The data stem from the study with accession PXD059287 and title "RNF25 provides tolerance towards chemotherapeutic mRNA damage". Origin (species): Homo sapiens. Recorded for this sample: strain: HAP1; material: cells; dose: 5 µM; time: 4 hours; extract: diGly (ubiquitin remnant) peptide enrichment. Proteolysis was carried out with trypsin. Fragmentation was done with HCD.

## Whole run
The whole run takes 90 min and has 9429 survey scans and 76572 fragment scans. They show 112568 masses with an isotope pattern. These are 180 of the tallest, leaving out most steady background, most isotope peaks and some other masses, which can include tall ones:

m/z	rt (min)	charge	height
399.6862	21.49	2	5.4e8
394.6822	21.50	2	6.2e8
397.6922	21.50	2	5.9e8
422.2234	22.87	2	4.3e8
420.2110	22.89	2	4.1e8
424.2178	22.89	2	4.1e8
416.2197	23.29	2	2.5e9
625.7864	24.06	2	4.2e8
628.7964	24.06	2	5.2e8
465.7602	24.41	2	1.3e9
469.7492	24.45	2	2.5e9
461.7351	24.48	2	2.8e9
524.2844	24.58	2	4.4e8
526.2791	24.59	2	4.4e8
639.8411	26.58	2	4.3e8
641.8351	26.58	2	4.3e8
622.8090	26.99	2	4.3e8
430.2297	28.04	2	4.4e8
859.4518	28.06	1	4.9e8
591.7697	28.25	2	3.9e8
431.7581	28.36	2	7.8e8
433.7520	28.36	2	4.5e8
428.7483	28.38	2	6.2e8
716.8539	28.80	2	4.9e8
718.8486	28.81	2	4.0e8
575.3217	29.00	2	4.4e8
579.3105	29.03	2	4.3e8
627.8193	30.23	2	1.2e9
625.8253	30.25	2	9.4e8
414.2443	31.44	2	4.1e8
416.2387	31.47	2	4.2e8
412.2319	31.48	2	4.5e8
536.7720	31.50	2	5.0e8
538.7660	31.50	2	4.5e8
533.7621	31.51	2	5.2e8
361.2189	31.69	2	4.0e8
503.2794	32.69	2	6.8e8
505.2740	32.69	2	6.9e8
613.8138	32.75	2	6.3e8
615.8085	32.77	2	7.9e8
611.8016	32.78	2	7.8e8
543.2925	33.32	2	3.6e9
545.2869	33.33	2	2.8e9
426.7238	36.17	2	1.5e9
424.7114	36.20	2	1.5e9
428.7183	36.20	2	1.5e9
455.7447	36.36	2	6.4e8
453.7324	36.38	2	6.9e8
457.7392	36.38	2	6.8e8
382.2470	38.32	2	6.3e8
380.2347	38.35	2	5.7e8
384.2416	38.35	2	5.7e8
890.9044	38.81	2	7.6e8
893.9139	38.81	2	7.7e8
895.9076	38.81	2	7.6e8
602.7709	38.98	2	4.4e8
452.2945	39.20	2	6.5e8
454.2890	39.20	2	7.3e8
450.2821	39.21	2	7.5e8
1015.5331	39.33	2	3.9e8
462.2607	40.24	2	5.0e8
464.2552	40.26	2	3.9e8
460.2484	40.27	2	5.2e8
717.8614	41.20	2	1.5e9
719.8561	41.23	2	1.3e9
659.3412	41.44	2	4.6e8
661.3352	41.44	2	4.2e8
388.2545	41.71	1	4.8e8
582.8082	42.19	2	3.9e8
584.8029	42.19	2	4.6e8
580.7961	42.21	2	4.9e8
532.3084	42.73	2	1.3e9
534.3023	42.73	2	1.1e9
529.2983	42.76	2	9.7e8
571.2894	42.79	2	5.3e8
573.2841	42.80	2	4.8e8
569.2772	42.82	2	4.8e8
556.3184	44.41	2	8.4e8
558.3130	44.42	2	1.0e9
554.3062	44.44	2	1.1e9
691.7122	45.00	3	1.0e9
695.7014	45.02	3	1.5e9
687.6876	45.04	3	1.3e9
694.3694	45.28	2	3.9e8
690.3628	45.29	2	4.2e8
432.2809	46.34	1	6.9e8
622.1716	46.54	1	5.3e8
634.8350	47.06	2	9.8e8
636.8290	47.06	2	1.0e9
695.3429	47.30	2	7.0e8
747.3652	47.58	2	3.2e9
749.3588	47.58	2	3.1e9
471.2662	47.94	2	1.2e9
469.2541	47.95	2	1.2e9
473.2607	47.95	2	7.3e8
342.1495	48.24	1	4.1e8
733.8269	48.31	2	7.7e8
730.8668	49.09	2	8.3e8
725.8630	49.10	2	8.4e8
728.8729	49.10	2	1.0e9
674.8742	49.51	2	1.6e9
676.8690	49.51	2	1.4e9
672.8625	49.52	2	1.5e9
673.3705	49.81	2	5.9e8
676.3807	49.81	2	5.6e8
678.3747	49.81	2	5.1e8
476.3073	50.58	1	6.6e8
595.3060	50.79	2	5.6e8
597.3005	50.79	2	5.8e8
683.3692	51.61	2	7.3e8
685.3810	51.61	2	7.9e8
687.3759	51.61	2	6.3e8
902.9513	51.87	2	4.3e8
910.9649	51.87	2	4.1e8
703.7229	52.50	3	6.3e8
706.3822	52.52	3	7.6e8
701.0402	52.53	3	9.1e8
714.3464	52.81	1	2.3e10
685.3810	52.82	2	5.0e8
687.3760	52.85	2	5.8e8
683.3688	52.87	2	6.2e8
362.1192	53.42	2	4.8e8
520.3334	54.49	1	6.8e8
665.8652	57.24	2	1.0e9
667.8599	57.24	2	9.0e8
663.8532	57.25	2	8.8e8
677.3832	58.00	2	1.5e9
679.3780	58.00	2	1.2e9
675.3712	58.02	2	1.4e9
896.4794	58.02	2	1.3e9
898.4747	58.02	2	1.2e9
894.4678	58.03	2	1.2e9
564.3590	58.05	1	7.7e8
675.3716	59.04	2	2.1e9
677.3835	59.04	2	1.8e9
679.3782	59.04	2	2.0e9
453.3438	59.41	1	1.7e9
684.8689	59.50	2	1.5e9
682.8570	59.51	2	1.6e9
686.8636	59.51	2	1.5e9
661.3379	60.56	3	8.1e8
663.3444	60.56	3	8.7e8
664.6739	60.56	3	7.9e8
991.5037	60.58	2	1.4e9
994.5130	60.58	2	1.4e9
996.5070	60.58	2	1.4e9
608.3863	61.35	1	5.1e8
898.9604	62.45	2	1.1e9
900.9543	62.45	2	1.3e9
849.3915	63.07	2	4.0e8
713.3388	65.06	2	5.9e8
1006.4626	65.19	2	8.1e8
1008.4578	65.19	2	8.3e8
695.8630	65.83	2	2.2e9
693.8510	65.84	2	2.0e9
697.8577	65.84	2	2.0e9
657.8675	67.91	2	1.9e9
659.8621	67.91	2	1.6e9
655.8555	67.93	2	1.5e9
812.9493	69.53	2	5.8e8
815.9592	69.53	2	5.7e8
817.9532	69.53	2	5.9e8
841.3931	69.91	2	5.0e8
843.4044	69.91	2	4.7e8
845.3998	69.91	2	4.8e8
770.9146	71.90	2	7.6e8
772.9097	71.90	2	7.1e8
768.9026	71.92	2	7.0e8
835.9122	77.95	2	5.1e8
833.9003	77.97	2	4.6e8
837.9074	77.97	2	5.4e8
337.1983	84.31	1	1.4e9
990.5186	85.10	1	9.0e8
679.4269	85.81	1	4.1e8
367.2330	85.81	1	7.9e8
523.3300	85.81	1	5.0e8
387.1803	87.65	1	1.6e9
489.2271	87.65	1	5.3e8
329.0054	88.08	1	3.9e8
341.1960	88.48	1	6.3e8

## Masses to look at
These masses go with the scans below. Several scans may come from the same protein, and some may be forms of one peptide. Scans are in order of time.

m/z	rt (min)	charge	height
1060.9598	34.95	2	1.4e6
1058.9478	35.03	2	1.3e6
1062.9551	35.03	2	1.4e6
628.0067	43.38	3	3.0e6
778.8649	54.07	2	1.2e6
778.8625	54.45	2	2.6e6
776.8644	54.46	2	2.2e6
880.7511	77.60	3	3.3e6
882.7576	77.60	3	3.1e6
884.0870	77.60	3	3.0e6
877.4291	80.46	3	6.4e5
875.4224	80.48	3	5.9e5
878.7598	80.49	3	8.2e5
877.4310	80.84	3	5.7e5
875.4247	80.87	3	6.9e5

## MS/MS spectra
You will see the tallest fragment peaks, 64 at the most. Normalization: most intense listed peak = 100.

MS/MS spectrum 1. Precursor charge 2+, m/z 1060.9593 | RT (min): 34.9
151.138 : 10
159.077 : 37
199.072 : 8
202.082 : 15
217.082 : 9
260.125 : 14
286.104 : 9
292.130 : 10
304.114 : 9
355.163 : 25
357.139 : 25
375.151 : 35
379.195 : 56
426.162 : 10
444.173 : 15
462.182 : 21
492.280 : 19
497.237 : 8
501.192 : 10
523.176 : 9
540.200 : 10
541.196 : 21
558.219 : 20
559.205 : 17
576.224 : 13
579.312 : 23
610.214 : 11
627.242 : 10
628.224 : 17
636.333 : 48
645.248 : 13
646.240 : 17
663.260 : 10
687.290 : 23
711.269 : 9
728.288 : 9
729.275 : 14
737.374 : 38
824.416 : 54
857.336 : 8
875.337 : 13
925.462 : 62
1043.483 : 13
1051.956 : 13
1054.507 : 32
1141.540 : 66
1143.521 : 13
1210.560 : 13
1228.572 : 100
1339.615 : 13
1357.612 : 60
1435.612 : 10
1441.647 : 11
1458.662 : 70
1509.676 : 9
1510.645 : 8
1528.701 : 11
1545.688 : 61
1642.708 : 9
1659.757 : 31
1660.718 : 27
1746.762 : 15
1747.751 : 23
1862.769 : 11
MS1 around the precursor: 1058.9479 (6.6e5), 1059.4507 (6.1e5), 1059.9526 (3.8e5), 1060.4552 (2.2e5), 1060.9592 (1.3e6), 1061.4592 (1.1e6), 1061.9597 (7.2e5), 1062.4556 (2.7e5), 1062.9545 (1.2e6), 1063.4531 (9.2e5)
Peptide: TGTDSNSTESSETSTGSLC[+125.0477]K[+4.0251]
Confidence: 90%
Ion assignments: 151.138 = y1, 159.077 = b2, 199.072 = internal TD-H2O, 202.082 = internal SN, 217.082 = internal TD, 260.125 = b3, 286.104 = internal TDS-H2O, 304.114 = internal TDS, 357.139 = b4-H2O, 375.151 = b4, 379.195 = y2, 444.173 = b5-H2O, 462.182 = b5, 492.280 = y3, 558.219 = b6-H2O, 559.205 = b6-NH3, 576.224 = b6, 579.312 = y4, 636.333 = y5, 645.248 = b7-H2O, 646.240 = b7-NH3, 663.260 = b7, 737.374 = y6, 824.416 = y7, 875.337 = b9-H2O, 925.462 = y8, 1051.956 = parent-H2O++, 1054.507 = y9, 1141.540 = y10, 1210.560 = y11-H2O, 1228.572 = y11, 1339.615 = y12-H2O, 1357.612 = y12, 1441.647 = y13-NH3, 1458.662 = y13, 1545.688 = y14, 1642.708 = y15-NH3, 1746.762 = y16, 1747.751 = y16 isotope

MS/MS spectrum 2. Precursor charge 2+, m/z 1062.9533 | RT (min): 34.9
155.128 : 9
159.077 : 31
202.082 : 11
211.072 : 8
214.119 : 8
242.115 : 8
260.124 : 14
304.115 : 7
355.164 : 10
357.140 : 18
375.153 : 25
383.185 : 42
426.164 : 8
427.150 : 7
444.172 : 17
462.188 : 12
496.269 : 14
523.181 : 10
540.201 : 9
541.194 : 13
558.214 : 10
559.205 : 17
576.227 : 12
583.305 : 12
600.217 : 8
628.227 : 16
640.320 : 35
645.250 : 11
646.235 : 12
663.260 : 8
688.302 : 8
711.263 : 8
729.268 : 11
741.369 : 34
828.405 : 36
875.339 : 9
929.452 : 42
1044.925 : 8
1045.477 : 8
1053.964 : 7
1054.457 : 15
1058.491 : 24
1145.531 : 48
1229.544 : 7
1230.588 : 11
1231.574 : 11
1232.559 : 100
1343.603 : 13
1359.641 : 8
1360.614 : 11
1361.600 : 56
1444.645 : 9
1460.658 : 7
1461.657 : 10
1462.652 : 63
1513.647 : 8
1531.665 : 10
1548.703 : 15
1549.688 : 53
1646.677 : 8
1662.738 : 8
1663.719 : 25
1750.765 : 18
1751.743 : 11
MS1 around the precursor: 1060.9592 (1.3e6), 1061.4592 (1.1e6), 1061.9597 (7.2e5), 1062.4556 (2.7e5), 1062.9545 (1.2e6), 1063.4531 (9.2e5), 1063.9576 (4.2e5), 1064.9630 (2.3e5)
Against scan 1, the neutral mass is about 3.99 Da heavier. Shared peaks include that scan's b2, b3, b4, b5, b6 and b7. Shifted by that mass: that scan's y1 to 155.128, y2 to 383.185, y3 to 496.269, y4 to 583.305, y5 to 640.320.
Peptide: TGTDSNSTESSETSTGSLC[+125.0477]K[+8.0142]
Confidence: 90%
Ion assignments: 155.128 = y1, 159.077 = b2, 202.082 = internal SN, 242.115 = b3-H2O, 260.124 = b3, 304.115 = internal TDS, 357.140 = b4-H2O, 375.153 = b4, 383.185 = y2, 444.172 = b5-H2O, 462.188 = b5, 496.269 = y3, 558.214 = b6-H2O, 559.205 = b6-NH3, 576.227 = b6, 583.305 = y4, 640.320 = y5, 645.250 = b7-H2O, 646.235 = b7-NH3, 663.260 = b7, 741.369 = y6, 828.405 = y7, 875.339 = b9-H2O, 929.452 = y8, 1058.491 = y9, 1145.531 = y10, 1232.559 = y11, 1343.603 = y12-H2O, 1361.600 = y12, 1444.645 = y13-H2O, 1462.652 = y13, 1531.665 = y14-H2O, 1549.688 = y14, 1663.719 = y15, 1750.765 = y16

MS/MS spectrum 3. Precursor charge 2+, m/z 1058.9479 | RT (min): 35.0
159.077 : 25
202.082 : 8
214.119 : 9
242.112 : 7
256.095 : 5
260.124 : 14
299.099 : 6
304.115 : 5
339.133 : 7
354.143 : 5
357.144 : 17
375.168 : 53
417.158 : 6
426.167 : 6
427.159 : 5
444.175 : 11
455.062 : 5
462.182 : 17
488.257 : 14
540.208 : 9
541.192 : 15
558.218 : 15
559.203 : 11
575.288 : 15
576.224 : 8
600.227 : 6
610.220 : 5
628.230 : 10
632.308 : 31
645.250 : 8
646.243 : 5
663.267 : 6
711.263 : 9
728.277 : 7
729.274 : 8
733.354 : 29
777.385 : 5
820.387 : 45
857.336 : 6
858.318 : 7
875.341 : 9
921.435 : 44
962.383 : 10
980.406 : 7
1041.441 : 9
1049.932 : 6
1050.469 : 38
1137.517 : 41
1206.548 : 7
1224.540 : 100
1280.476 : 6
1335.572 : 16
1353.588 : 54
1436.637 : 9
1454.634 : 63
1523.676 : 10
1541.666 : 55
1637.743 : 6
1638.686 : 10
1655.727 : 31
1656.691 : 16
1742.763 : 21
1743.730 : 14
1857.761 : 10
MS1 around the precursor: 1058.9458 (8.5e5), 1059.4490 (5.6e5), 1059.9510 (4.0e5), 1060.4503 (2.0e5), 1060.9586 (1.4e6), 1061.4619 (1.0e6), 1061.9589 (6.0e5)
Compared with scan 1, this peptide measures about 4.02 Da lighter. The peaks in common include that scan's b2, b3, b5, b6 and b7. Moved by the same mass: that scan's y2 to 375.168, y3 to 488.257, y4 to 575.288, y5 to 632.308, y6 to 733.354.
Peptide: TGTDSNSTESSETSTGSLC[+125.0477]K
Confidence: 90%
Ion assignments: 159.077 = b2, 202.082 = internal SN, 242.112 = b3-H2O, 260.124 = b3, 304.115 = internal TDS, 357.144 = b4-H2O, 375.168 = y2, 444.175 = b5-H2O, 462.182 = b5, 488.257 = y3, 558.218 = b6-H2O, 559.203 = b6-NH3, 575.288 = y4, 576.224 = b6, 632.308 = y5, 645.250 = b7-H2O, 646.243 = b7-NH3, 663.267 = b7, 733.354 = y6, 820.387 = y7, 875.341 = b9-H2O, 921.435 = y8, 962.383 = b10-H2O, 1049.932 = parent-H2O++, 1050.469 = y9, 1137.517 = y10, 1206.548 = y11-H2O, 1224.540 = y11, 1280.476 = b13-NH3, 1335.572 = y12-H2O, 1353.588 = y12, 1436.637 = y13-H2O, 1454.634 = y13, 1523.676 = y14-H2O, 1541.666 = y14, 1638.686 = y15-NH3, 1655.727 = y15, 1742.763 = y16, 1857.761 = y17

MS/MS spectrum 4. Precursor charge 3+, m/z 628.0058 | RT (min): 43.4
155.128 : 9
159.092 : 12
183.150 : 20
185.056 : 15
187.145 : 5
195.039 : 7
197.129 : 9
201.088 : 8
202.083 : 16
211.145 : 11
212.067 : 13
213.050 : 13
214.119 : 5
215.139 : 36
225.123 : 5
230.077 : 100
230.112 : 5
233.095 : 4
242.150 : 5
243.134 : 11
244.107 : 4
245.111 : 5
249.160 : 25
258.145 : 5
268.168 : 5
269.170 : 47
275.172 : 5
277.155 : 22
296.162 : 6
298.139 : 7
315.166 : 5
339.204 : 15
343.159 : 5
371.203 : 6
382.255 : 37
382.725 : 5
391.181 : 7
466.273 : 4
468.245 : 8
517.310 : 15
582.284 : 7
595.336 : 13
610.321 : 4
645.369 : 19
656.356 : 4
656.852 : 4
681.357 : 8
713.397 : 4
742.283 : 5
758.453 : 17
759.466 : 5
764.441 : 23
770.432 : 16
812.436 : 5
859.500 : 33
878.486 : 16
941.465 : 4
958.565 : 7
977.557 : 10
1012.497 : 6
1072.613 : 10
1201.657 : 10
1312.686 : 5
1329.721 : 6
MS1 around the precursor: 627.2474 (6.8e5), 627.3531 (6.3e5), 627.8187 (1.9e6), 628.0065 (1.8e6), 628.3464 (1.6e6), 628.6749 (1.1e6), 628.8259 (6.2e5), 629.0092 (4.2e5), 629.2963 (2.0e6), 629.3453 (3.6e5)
Peptide: DNLPLQENVTIQK(gg)QK
Confidence: 98%
Ion assignments: 183.150 = internal LP-CO, 187.145 = internal TI-CO, 197.129 = internal TI-H2O, 202.083 = a2, 211.145 = internal LP, 212.067 = b2-H2O, 213.050 = b2-NH3, 214.119 = internal NV, 215.139 = internal TI, 230.077 = b2, 242.150 = internal LQ, 258.145 = y2-NH3, 275.172 = y2, 315.166 = a3, 339.204 = internal PLQ, 343.159 = b3, 371.203 = internal QK(gg), 468.245 = internal PLQE, 517.310 = y3, 645.369 = y4, 656.356 = y10-H2O++, 656.852 = y10-NH3++, 681.357 = b6, 758.453 = y5, 770.432 = y12++, 859.500 = y6, 958.565 = y7, 1072.613 = y8, 1201.657 = y9, 1312.686 = y10-NH3, 1329.721 = y10

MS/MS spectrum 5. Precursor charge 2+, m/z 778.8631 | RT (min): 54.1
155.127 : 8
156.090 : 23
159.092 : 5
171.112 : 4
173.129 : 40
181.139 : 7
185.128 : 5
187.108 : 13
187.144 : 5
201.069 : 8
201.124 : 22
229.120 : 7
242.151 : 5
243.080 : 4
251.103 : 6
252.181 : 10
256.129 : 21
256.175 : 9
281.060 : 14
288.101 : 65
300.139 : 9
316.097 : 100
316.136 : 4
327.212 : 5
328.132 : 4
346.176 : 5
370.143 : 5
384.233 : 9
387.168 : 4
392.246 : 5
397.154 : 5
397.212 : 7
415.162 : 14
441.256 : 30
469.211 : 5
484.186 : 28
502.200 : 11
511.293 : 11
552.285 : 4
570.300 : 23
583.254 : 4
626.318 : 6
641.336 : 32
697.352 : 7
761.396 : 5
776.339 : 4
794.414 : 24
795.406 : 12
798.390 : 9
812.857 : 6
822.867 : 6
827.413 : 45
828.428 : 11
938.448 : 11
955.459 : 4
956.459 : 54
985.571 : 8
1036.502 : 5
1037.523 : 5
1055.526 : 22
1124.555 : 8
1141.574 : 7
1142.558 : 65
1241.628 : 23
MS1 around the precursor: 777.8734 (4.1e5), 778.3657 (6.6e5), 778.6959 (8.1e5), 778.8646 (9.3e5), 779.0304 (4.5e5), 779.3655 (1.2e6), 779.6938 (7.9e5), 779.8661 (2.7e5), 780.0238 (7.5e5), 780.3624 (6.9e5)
Peptide: SC[+125.0477]VSVEWAEGGATK[+8.0142]
Confidence: 90%
Ion assignments: 155.127 = y1, 159.092 = immonium W, 187.108 = internal VS, 201.124 = internal VE-CO, 229.120 = internal VE, 256.175 = y2, 288.101 = a2, 300.139 = internal C[+125.0477]V-CO, 316.097 = b2, 327.212 = y3, 328.132 = internal C[+125.0477]V, 384.233 = y4, 387.168 = a3, 397.154 = b3-H2O, 415.162 = b3, 441.256 = y5, 484.186 = b4-H2O, 502.200 = b4, 552.285 = y6-H2O, 570.300 = y6, 583.254 = b5-H2O, 641.336 = y7, 827.413 = y8, 938.448 = y9-H2O, 956.459 = y9, 1037.523 = y10-H2O, 1055.526 = y10, 1124.555 = y11-H2O, 1142.558 = y11, 1241.628 = y12

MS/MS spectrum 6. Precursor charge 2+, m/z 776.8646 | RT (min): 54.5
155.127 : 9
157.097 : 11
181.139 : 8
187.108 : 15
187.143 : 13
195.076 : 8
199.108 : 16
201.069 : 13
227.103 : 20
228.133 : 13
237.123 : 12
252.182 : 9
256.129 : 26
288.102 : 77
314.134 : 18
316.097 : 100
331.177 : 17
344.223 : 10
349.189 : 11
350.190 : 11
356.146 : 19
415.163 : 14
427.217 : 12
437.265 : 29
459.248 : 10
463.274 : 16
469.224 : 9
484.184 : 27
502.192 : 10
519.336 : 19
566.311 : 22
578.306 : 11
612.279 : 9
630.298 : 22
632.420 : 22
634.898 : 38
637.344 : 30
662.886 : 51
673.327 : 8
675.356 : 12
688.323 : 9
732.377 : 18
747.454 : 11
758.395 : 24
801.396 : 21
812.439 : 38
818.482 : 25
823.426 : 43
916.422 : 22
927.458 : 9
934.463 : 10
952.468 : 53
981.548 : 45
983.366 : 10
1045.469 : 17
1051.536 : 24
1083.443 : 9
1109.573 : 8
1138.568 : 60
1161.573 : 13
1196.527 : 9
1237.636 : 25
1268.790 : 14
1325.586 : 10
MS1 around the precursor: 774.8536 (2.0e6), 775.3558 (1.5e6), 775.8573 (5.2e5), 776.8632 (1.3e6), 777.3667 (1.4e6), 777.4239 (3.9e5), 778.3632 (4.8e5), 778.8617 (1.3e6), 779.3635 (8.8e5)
Compared with scan 5, the neutral mass is about 4.00 Da lighter. The peaks in common include that scan's b2, b3 and b4. Shifted by that mass: scan 5's y5 to 437.265, y6 to 566.311, y7 to 637.344, y8 to 823.426, y9 to 952.468.
Peptide: SC[+125.0477]VSVEWAEGGATK[+4.0251]
Confidence: 90%
Ion assignments: 288.102 = a2, 316.097 = b2, 415.163 = b3, 437.265 = y5, 484.184 = b4-H2O, 502.192 = b4, 566.311 = y6, 637.344 = y7, 823.426 = y8, 934.463 = y9-H2O, 952.468 = y9, 1051.536 = y10, 1138.568 = y11, 1237.636 = y12

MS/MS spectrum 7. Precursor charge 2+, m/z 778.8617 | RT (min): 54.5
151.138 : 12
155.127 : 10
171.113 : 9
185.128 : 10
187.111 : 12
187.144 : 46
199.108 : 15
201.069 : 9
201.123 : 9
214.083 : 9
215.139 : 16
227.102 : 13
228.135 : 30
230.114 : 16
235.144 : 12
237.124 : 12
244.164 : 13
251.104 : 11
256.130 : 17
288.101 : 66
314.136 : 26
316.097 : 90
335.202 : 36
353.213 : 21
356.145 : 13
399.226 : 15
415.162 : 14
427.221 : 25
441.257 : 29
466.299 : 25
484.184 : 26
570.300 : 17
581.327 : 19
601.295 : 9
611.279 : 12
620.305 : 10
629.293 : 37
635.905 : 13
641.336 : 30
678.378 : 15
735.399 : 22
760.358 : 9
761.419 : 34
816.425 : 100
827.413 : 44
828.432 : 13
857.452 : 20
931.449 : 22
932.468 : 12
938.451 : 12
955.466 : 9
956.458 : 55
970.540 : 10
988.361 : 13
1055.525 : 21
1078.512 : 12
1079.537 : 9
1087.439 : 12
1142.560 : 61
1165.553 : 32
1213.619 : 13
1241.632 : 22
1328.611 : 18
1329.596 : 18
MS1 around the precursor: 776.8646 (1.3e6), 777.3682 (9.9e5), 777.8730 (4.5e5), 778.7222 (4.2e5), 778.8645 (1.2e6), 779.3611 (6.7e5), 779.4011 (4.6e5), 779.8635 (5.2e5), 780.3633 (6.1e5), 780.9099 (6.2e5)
Same precursor as scan 5 and at about the same time. Recurring here: that scan's y5, y6, y7, y8, y9, y10, y11 and y12.
Peptide: SC[+125.0477]VSVEWAEGGATK[+8.0142]
Confidence: 90%
Ion assignments: 155.127 = y1, 230.114 = internal GAT, 288.101 = a2, 316.097 = b2, 415.162 = b3, 441.257 = y5, 484.184 = b4-H2O, 570.300 = y6, 641.336 = y7, 827.413 = y8, 938.451 = y9-H2O, 956.458 = y9, 1055.525 = y10, 1142.560 = y11, 1241.632 = y12

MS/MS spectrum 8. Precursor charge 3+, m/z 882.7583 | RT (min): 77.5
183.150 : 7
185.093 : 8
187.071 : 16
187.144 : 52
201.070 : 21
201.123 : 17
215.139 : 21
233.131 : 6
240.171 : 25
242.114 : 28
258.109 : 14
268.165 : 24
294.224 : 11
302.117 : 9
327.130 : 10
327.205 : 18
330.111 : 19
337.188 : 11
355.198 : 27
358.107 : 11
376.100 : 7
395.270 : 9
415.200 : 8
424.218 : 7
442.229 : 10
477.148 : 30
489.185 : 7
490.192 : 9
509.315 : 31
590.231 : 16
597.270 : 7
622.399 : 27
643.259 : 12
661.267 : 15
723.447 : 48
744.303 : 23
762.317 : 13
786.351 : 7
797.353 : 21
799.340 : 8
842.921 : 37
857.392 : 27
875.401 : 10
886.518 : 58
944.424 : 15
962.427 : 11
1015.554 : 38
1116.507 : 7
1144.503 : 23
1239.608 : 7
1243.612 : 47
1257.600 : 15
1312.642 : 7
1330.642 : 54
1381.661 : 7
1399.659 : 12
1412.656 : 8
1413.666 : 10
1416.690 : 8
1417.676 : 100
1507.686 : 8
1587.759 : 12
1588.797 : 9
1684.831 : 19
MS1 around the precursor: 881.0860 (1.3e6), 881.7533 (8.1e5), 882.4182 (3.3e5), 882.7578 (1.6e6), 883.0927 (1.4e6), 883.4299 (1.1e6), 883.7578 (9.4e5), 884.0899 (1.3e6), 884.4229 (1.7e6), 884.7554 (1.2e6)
Peptide: TC[+125.0477]M[+15.9949]IATISPGISSC[+125.0477]EYTLNTLR[+6.0201]
Confidence: 90%
Ion assignments: 185.093 = internal SP, 187.144 = internal TI-CO, 201.123 = internal IS, 215.139 = internal TI, 242.114 = internal SPG, 268.165 = internal PGI, 294.224 = y2, 302.117 = a2, 330.111 = b2, 355.198 = internal ISPG, 358.107 = internal C[+125.0477]E, 376.100 = internal C[+125.0477]M[+15.9949], 395.270 = y3, 442.229 = internal PGISS, 477.148 = b3, 489.185 = internal C[+125.0477]M[+15.9949]I, 509.315 = y4, 590.231 = b4, 597.270 = b5-CH4SO, 622.399 = y5, 643.259 = b5-H2O, 661.267 = b5, 723.447 = y6, 744.303 = b6-H2O, 762.317 = b6, 842.921 = y14++, 857.392 = b7-H2O, 875.401 = b7, 886.518 = y7, 944.424 = b8-H2O, 962.427 = b8, 1015.554 = y8, 1116.507 = b10, 1243.612 = y9, 1312.642 = y10-H2O, 1330.642 = y10, 1399.659 = y11-H2O, 1417.676 = y11, 1684.831 = y14

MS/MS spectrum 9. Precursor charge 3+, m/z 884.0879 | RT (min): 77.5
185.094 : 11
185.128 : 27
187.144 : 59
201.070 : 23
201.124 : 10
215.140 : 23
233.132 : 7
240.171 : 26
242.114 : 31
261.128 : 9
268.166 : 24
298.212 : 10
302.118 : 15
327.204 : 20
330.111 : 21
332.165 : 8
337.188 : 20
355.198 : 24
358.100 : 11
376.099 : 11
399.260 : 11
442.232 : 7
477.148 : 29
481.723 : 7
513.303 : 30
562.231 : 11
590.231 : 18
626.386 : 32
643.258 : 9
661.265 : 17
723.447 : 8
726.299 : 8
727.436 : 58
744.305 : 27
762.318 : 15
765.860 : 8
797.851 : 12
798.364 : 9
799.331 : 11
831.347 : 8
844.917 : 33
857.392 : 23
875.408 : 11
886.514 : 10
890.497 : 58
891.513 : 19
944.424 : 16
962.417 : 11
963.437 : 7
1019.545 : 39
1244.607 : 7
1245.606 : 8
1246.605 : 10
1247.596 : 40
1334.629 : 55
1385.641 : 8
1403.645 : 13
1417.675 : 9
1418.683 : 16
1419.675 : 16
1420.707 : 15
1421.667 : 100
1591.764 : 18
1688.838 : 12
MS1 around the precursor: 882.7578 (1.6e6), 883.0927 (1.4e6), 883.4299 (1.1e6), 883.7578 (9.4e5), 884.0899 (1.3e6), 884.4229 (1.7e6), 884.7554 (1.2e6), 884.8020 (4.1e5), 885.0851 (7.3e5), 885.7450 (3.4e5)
Against scan 8, the neutral mass is about 3.99 Da heavier. The peaks in common include scan 8's b2, b3, b4, b5, b6 and b7. Shifted by that mass: scan 8's y2 to 298.212, y3 to 399.260, y4 to 513.303, y5 to 626.386, y6 to 727.436.
Peptide: TC[+125.0477]M[+15.9949]IATISPGISSC[+125.0477]EYTLNTLR[+10.0083]
Confidence: 90%
Ion assignments: 185.094 = internal SP, 185.128 = y1, 187.144 = internal TI-CO, 201.124 = internal IS, 215.140 = internal TI, 233.132 = internal M[+15.9949]I-CO, 242.114 = internal SPG, 261.128 = internal M[+15.9949]I, 268.166 = internal PGI, 298.212 = y2, 302.118 = a2, 330.111 = b2, 332.165 = internal M[+15.9949]IA, 355.198 = internal ISPG, 376.099 = internal C[+125.0477]M[+15.9949], 399.260 = y3, 442.232 = internal PGISS, 477.148 = b3, 513.303 = y4, 590.231 = b4, 626.386 = y5, 643.258 = b5-H2O, 661.265 = b5, 727.436 = y6, 744.305 = b6-H2O, 762.318 = b6, 844.917 = y14++, 857.392 = b7-H2O, 875.408 = b7, 890.497 = y7, 944.424 = b8-H2O, 1019.545 = y8, 1247.596 = y9, 1334.629 = y10, 1385.641 = b13-H2O, 1403.645 = b13, 1421.667 = y11, 1591.764 = y13, 1688.838 = y14

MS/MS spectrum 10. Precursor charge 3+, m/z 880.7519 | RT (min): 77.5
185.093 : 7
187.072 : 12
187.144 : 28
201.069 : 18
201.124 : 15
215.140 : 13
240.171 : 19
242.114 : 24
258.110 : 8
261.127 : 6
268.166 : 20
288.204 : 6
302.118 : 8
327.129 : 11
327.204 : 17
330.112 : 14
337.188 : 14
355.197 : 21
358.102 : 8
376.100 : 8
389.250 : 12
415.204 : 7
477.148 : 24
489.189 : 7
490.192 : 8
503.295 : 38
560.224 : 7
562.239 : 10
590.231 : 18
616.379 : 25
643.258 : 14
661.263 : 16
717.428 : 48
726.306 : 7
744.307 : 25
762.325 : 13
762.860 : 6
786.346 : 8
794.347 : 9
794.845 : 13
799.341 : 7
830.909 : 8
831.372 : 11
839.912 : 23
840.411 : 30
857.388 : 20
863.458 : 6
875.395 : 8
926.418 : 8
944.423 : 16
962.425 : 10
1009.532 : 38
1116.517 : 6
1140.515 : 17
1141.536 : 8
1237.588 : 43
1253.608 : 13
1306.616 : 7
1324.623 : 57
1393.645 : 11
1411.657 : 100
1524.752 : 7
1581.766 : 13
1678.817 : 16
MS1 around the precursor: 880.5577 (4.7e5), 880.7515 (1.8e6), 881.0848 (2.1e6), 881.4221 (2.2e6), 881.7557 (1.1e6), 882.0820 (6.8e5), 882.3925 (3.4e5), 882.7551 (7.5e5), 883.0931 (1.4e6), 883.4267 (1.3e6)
Against scan 8, this peptide measures about 6.02 Da lighter. Recurring here: scan 8's b2, b3, b4, b5, b6, b7, b8 and b10. Moved by the same mass: that scan's y2 to 288.204, y3 to 389.250, y4 to 503.295, y5 to 616.379, y6 to 717.428.
Peptide: TC[+125.0477]M[+15.9949]IATISPGISSC[+125.0477]EYTLNTLR
Confidence: 90%
Ion assignments: 185.093 = internal SP, 187.144 = internal TI-CO, 201.124 = internal IS, 215.140 = internal TI, 242.114 = internal SPG, 261.127 = internal M[+15.9949]I, 268.166 = internal PGI, 288.204 = y2, 302.118 = a2, 330.112 = b2, 355.197 = internal ISPG, 376.100 = internal C[+125.0477]M[+15.9949], 389.250 = y3, 477.148 = b3, 503.295 = y4, 560.224 = internal C[+125.0477]M[+15.9949]IA, 562.239 = a4, 590.231 = b4, 616.379 = y5, 643.258 = b5-H2O, 661.263 = b5, 717.428 = y6, 744.307 = b6-H2O, 762.325 = b6, 830.909 = y14-H2O++, 839.912 = y14++, 840.411 = y14++ isotope, 857.388 = b7-H2O, 863.458 = y7-NH3, 875.395 = b7, 944.423 = b8-H2O, 962.425 = b8, 1009.532 = y8, 1116.517 = b10, 1237.588 = y9, 1306.616 = y10-H2O, 1324.623 = y10, 1393.645 = y11-H2O, 1411.657 = y11, 1524.752 = y12, 1581.766 = y13, 1678.817 = y14

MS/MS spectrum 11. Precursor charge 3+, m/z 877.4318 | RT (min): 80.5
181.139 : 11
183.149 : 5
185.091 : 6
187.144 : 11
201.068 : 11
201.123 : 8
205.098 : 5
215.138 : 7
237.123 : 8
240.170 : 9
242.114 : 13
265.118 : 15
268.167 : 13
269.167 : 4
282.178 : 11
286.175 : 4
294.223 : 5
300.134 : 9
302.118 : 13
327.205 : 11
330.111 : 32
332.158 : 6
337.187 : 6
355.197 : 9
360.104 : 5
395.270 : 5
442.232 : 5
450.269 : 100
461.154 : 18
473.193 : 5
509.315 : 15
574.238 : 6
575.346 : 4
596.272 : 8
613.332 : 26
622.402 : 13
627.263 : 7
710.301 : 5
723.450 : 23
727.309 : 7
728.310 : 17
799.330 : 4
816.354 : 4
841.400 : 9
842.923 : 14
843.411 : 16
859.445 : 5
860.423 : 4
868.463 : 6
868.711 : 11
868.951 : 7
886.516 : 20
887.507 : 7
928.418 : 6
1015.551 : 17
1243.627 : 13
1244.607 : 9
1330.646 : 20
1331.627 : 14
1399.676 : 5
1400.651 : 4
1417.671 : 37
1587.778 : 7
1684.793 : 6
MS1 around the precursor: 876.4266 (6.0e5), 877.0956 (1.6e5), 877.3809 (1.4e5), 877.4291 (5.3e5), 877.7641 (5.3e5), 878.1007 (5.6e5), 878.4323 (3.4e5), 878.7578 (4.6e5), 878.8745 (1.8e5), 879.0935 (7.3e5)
Against scan 8, this peptide measures about 15.98 Da lighter. Shared peaks include that scan's y5, y6, y7, y8, y9, y10, y11 and y14++. Moved by the same mass: scan 8's b4 to 574.238.
Peptide: TC[+125.0477]MIATISPGISSC[+125.0477]EYTLNTLR[+6.0201]
Confidence: 90%
Ion assignments: 181.139 = y1, 185.091 = internal SP, 187.144 = internal TI-CO, 201.123 = internal IS, 215.138 = internal TI, 237.123 = internal YT-CO, 242.114 = internal SPG, 265.118 = internal YT, 268.167 = internal PGI, 286.175 = internal IAT, 294.223 = y2, 302.118 = a2, 330.111 = b2, 355.197 = internal ISPG, 360.104 = internal C[+125.0477]M, 395.270 = y3, 442.232 = internal PGISS, 461.154 = b3, 473.193 = internal C[+125.0477]MI, 509.315 = y4, 574.238 = b4, 622.402 = y5, 627.263 = b5-H2O, 723.450 = y6, 728.310 = b6-H2O, 841.400 = b7-H2O, 842.923 = y14++, 886.516 = y7, 928.418 = b8-H2O, 1015.551 = y8, 1243.627 = y9, 1330.646 = y10, 1399.676 = y11-H2O, 1400.651 = y11-NH3, 1417.671 = y11, 1587.778 = y13

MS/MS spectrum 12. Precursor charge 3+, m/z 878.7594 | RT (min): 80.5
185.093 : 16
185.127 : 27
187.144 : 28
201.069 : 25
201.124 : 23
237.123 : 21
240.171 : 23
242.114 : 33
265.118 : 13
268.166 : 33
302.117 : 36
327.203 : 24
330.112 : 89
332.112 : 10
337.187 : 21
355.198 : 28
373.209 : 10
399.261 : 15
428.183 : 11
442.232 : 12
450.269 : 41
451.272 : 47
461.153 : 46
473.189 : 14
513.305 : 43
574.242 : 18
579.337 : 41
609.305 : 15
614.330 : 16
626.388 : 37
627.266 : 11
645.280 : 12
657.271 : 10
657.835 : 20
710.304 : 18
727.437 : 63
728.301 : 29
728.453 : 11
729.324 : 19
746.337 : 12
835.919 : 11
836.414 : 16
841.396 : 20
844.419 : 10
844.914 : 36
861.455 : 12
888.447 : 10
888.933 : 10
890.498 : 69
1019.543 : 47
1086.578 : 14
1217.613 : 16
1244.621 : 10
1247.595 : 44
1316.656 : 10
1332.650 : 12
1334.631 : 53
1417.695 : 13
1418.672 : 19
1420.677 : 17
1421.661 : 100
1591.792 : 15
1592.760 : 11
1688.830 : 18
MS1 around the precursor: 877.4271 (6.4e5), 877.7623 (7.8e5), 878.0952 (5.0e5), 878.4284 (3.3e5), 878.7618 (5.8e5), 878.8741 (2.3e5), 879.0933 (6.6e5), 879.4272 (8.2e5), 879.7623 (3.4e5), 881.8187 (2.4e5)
Compared with scan 9, this peptide measures about 15.99 Da lighter. Recurring here: scan 9's y7, y8, y9, y10, y11, y13, y14 and y14++. Shifted by that mass: scan 9's b3 to 461.153, b4 to 574.242, b5 to 645.280.
Peptide: TC[+125.0477]MIATISPGISSC[+125.0477]EYTLNTLR[+10.0083]
Confidence: 90%
Ion assignments: 185.093 = internal SP, 185.127 = y1, 201.124 = internal IS, 237.123 = internal YT-CO, 242.114 = internal SPG, 265.118 = internal YT, 268.166 = internal PGI, 302.117 = a2, 330.112 = b2, 355.198 = internal ISPG, 373.209 = internal ATIS, 399.261 = y3, 442.232 = internal PGISS, 461.153 = b3, 473.189 = internal C[+125.0477]MI, 513.305 = y4, 574.242 = b4, 626.388 = y5, 627.266 = b5-H2O, 645.280 = b5, 727.437 = y6, 728.301 = b6-H2O, 835.919 = y14-H2O++, 836.414 = y14-NH3++, 841.396 = b7-H2O, 844.914 = y14++, 890.498 = y7, 1019.543 = y8, 1247.595 = y9, 1334.631 = y10, 1421.661 = y11, 1591.792 = y13, 1688.830 = y14

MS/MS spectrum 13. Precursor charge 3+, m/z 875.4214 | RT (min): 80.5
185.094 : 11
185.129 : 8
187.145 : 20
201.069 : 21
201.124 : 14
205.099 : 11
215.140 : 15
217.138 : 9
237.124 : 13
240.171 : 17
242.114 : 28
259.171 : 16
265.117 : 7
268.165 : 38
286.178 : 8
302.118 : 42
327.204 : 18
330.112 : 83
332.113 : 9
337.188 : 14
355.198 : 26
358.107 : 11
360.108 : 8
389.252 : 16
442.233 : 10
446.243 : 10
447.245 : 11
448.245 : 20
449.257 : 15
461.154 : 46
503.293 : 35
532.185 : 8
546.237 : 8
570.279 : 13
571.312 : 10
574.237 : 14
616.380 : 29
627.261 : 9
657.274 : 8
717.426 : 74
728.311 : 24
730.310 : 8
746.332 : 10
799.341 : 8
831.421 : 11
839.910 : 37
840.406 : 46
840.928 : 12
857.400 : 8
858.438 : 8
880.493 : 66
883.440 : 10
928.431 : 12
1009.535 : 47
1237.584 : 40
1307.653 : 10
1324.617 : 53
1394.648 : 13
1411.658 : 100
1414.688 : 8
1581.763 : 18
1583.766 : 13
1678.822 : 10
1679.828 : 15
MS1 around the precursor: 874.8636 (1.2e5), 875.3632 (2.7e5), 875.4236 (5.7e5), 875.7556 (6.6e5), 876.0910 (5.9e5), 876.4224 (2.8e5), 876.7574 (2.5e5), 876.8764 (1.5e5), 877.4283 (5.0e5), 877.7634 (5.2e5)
Compared with scan 11, the neutral mass is about 6.03 Da lighter. Shared peaks include that scan's b2, b3 and b4. Shifted by that mass: scan 11's y4 to 503.293, y5 to 616.380, y6 to 717.426, y7 to 880.493, y8 to 1009.535.
Peptide: TC[+125.0477]MIATISPGISSC[+125.0477]EYTLNTLR
Confidence: 90%
Ion assignments: 185.094 = internal SP, 185.129 = internal IA, 187.145 = internal TI-CO, 201.124 = internal IS, 215.140 = internal TI, 237.124 = internal YT-CO, 242.114 = internal SPG, 265.117 = internal YT, 268.165 = internal PGI, 286.178 = internal IAT, 302.118 = a2, 330.112 = b2, 332.113 = internal C[+125.0477]M-CO, 355.198 = internal ISPG, 358.107 = internal C[+125.0477]E, 360.108 = internal C[+125.0477]M, 389.252 = y3, 442.233 = internal PGISS, 461.154 = b3, 503.293 = y4, 574.237 = b4, 616.380 = y5, 627.261 = b5-H2O, 717.426 = y6, 728.311 = b6-H2O, 839.910 = y14++, 840.406 = y14++ isotope, 880.493 = y7, 928.431 = b8-H2O, 1009.535 = y8, 1237.584 = y9, 1324.617 = y10, 1411.658 = y11, 1581.763 = y13, 1678.822 = y14, 1679.828 = y14 isotope

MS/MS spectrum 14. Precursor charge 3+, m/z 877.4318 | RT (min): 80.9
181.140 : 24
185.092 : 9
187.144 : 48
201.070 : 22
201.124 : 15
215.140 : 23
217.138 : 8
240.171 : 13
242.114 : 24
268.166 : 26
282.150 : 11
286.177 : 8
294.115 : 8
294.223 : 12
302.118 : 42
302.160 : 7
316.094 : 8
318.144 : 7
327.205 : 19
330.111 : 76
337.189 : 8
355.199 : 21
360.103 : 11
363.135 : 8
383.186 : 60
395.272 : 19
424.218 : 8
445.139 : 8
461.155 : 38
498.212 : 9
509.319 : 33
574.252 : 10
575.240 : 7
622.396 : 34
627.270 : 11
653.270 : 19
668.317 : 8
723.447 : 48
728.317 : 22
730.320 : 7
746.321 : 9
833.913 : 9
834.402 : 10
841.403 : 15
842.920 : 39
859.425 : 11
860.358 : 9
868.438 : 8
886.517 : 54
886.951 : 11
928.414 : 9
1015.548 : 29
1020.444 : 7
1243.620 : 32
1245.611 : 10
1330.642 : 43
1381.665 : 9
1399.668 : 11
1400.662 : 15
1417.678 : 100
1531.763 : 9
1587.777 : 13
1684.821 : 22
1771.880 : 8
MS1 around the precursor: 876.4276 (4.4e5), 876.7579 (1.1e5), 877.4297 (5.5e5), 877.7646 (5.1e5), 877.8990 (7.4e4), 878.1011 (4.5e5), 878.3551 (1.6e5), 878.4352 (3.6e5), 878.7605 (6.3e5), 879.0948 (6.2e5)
Same precursor as scan 11 and at about the same time. Recurring here: that scan's y6, y7, y8, y9, y10, y11, y13 and y14++.
Peptide: TC[+125.0477]MIATISPGISSC[+125.0477]EYTLNTLR[+6.0201]
Confidence: 90%
Ion assignments: 181.140 = y1, 185.092 = internal SP, 187.144 = internal TI-CO, 201.124 = internal IS, 215.140 = internal TI, 242.114 = internal SPG, 268.166 = internal PGI, 286.177 = internal IAT, 294.223 = y2, 302.118 = a2, 316.094 = internal SC[+125.0477], 330.111 = b2, 355.199 = internal ISPG, 360.103 = internal C[+125.0477]M, 395.272 = y3, 445.139 = internal SC[+125.0477]E, 461.155 = b3, 509.319 = y4, 622.396 = y5, 627.270 = b5-H2O, 723.447 = y6, 728.317 = b6-H2O, 746.321 = b6, 833.913 = y14-H2O++, 834.402 = y14-NH3++, 841.403 = b7-H2O, 842.920 = y14++, 886.517 = y7, 928.414 = b8-H2O, 1015.548 = y8, 1243.620 = y9, 1330.642 = y10, 1399.668 = y11-H2O, 1400.662 = y11-NH3, 1417.678 = y11, 1587.777 = y13, 1684.821 = y14, 1771.880 = y15

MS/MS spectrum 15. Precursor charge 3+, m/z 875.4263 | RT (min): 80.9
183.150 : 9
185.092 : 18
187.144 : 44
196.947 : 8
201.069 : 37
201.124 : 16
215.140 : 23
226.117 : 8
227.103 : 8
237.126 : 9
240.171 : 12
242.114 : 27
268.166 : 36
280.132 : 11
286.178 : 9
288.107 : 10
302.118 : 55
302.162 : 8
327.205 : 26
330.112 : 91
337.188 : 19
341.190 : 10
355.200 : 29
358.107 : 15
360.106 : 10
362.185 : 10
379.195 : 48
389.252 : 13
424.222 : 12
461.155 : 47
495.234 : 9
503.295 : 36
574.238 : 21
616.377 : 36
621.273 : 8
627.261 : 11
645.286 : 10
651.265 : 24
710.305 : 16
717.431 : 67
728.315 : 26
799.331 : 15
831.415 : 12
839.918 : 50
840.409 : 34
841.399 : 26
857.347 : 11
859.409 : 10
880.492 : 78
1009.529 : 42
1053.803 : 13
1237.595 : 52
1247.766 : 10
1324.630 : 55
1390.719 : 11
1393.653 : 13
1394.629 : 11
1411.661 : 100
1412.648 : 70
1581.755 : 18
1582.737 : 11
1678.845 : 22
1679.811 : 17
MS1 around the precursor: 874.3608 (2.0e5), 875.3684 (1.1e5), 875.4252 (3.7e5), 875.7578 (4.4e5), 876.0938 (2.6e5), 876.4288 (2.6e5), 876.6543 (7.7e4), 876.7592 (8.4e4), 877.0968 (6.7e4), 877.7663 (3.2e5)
The same precursor as scan 13 and at about the same time. Recurring here: that scan's y6, y7, y8, y9, y10, y11, y13 and y14++.
Peptide: TC[+125.0477]MIATISPGISSC[+125.0477]EYTLNTLR
Confidence: 90%
Ion assignments: 185.092 = internal SP, 187.144 = internal TI-CO, 201.124 = internal IS, 215.140 = internal TI, 242.114 = internal SPG, 268.166 = internal PGI, 286.178 = internal IAT, 302.118 = a2, 330.112 = b2, 355.200 = internal ISPG, 358.107 = internal C[+125.0477]E, 360.106 = internal C[+125.0477]M, 389.252 = y3, 461.155 = b3, 503.295 = y4, 574.238 = b4, 616.377 = y5, 627.261 = b5-H2O, 717.431 = y6, 728.315 = b6-H2O, 831.415 = a7, 839.918 = y14++, 841.399 = b7-H2O, 859.409 = b7, 880.492 = y7, 1009.529 = y8, 1237.595 = y9, 1324.630 = y10, 1393.653 = y11-H2O, 1394.629 = y11-NH3, 1411.661 = y11, 1581.755 = y13

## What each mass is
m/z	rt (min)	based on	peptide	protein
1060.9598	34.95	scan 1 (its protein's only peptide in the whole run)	TGTDSNSTESSETSTGSLC[+125.0477]K[+4.0251]	FNBP4 (rests on one peptide)
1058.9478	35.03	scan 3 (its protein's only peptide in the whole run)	TGTDSNSTESSETSTGSLC[+125.0477]K	FNBP4 (rests on one peptide)
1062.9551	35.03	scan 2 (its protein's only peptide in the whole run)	TGTDSNSTESSETSTGSLC[+125.0477]K[+8.0142]	FNBP4 (rests on one peptide)
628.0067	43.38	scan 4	DNLPLQENVTIQK(gg)QK	KIF2C
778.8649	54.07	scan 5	SC[+125.0477]VSVEWAEGGATK[+8.0142]	KIF2C
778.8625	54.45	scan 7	SC[+125.0477]VSVEWAEGGATK[+8.0142]	KIF2C
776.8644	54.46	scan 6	SC[+125.0477]VSVEWAEGGATK[+4.0251]	KIF2C
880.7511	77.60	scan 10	TC[+125.0477]M[+15.9949]IATISPGISSC[+125.0477]EYTLNTLR	KIF2C
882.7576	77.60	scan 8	TC[+125.0477]M[+15.9949]IATISPGISSC[+125.0477]EYTLNTLR[+6.0201]	KIF2C
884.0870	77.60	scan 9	TC[+125.0477]M[+15.9949]IATISPGISSC[+125.0477]EYTLNTLR[+10.0083]	KIF2C
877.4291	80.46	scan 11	TC[+125.0477]MIATISPGISSC[+125.0477]EYTLNTLR[+6.0201]	KIF2C
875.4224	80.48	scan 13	TC[+125.0477]MIATISPGISSC[+125.0477]EYTLNTLR	KIF2C
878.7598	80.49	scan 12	TC[+125.0477]MIATISPGISSC[+125.0477]EYTLNTLR[+10.0083]	KIF2C
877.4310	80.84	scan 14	TC[+125.0477]MIATISPGISSC[+125.0477]EYTLNTLR[+6.0201]	KIF2C
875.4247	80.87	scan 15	TC[+125.0477]MIATISPGISSC[+125.0477]EYTLNTLR	KIF2C

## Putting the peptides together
- Scans 4, 5, 6, 7, 8, 9, 10, 11, 12, 13, 14 and 15: 3 peptides of Kinesin-like protein KIF2C (KIF2C, Q99661). These scans cover residues 39-52, 78-92 and 559-580 of its 725 residues.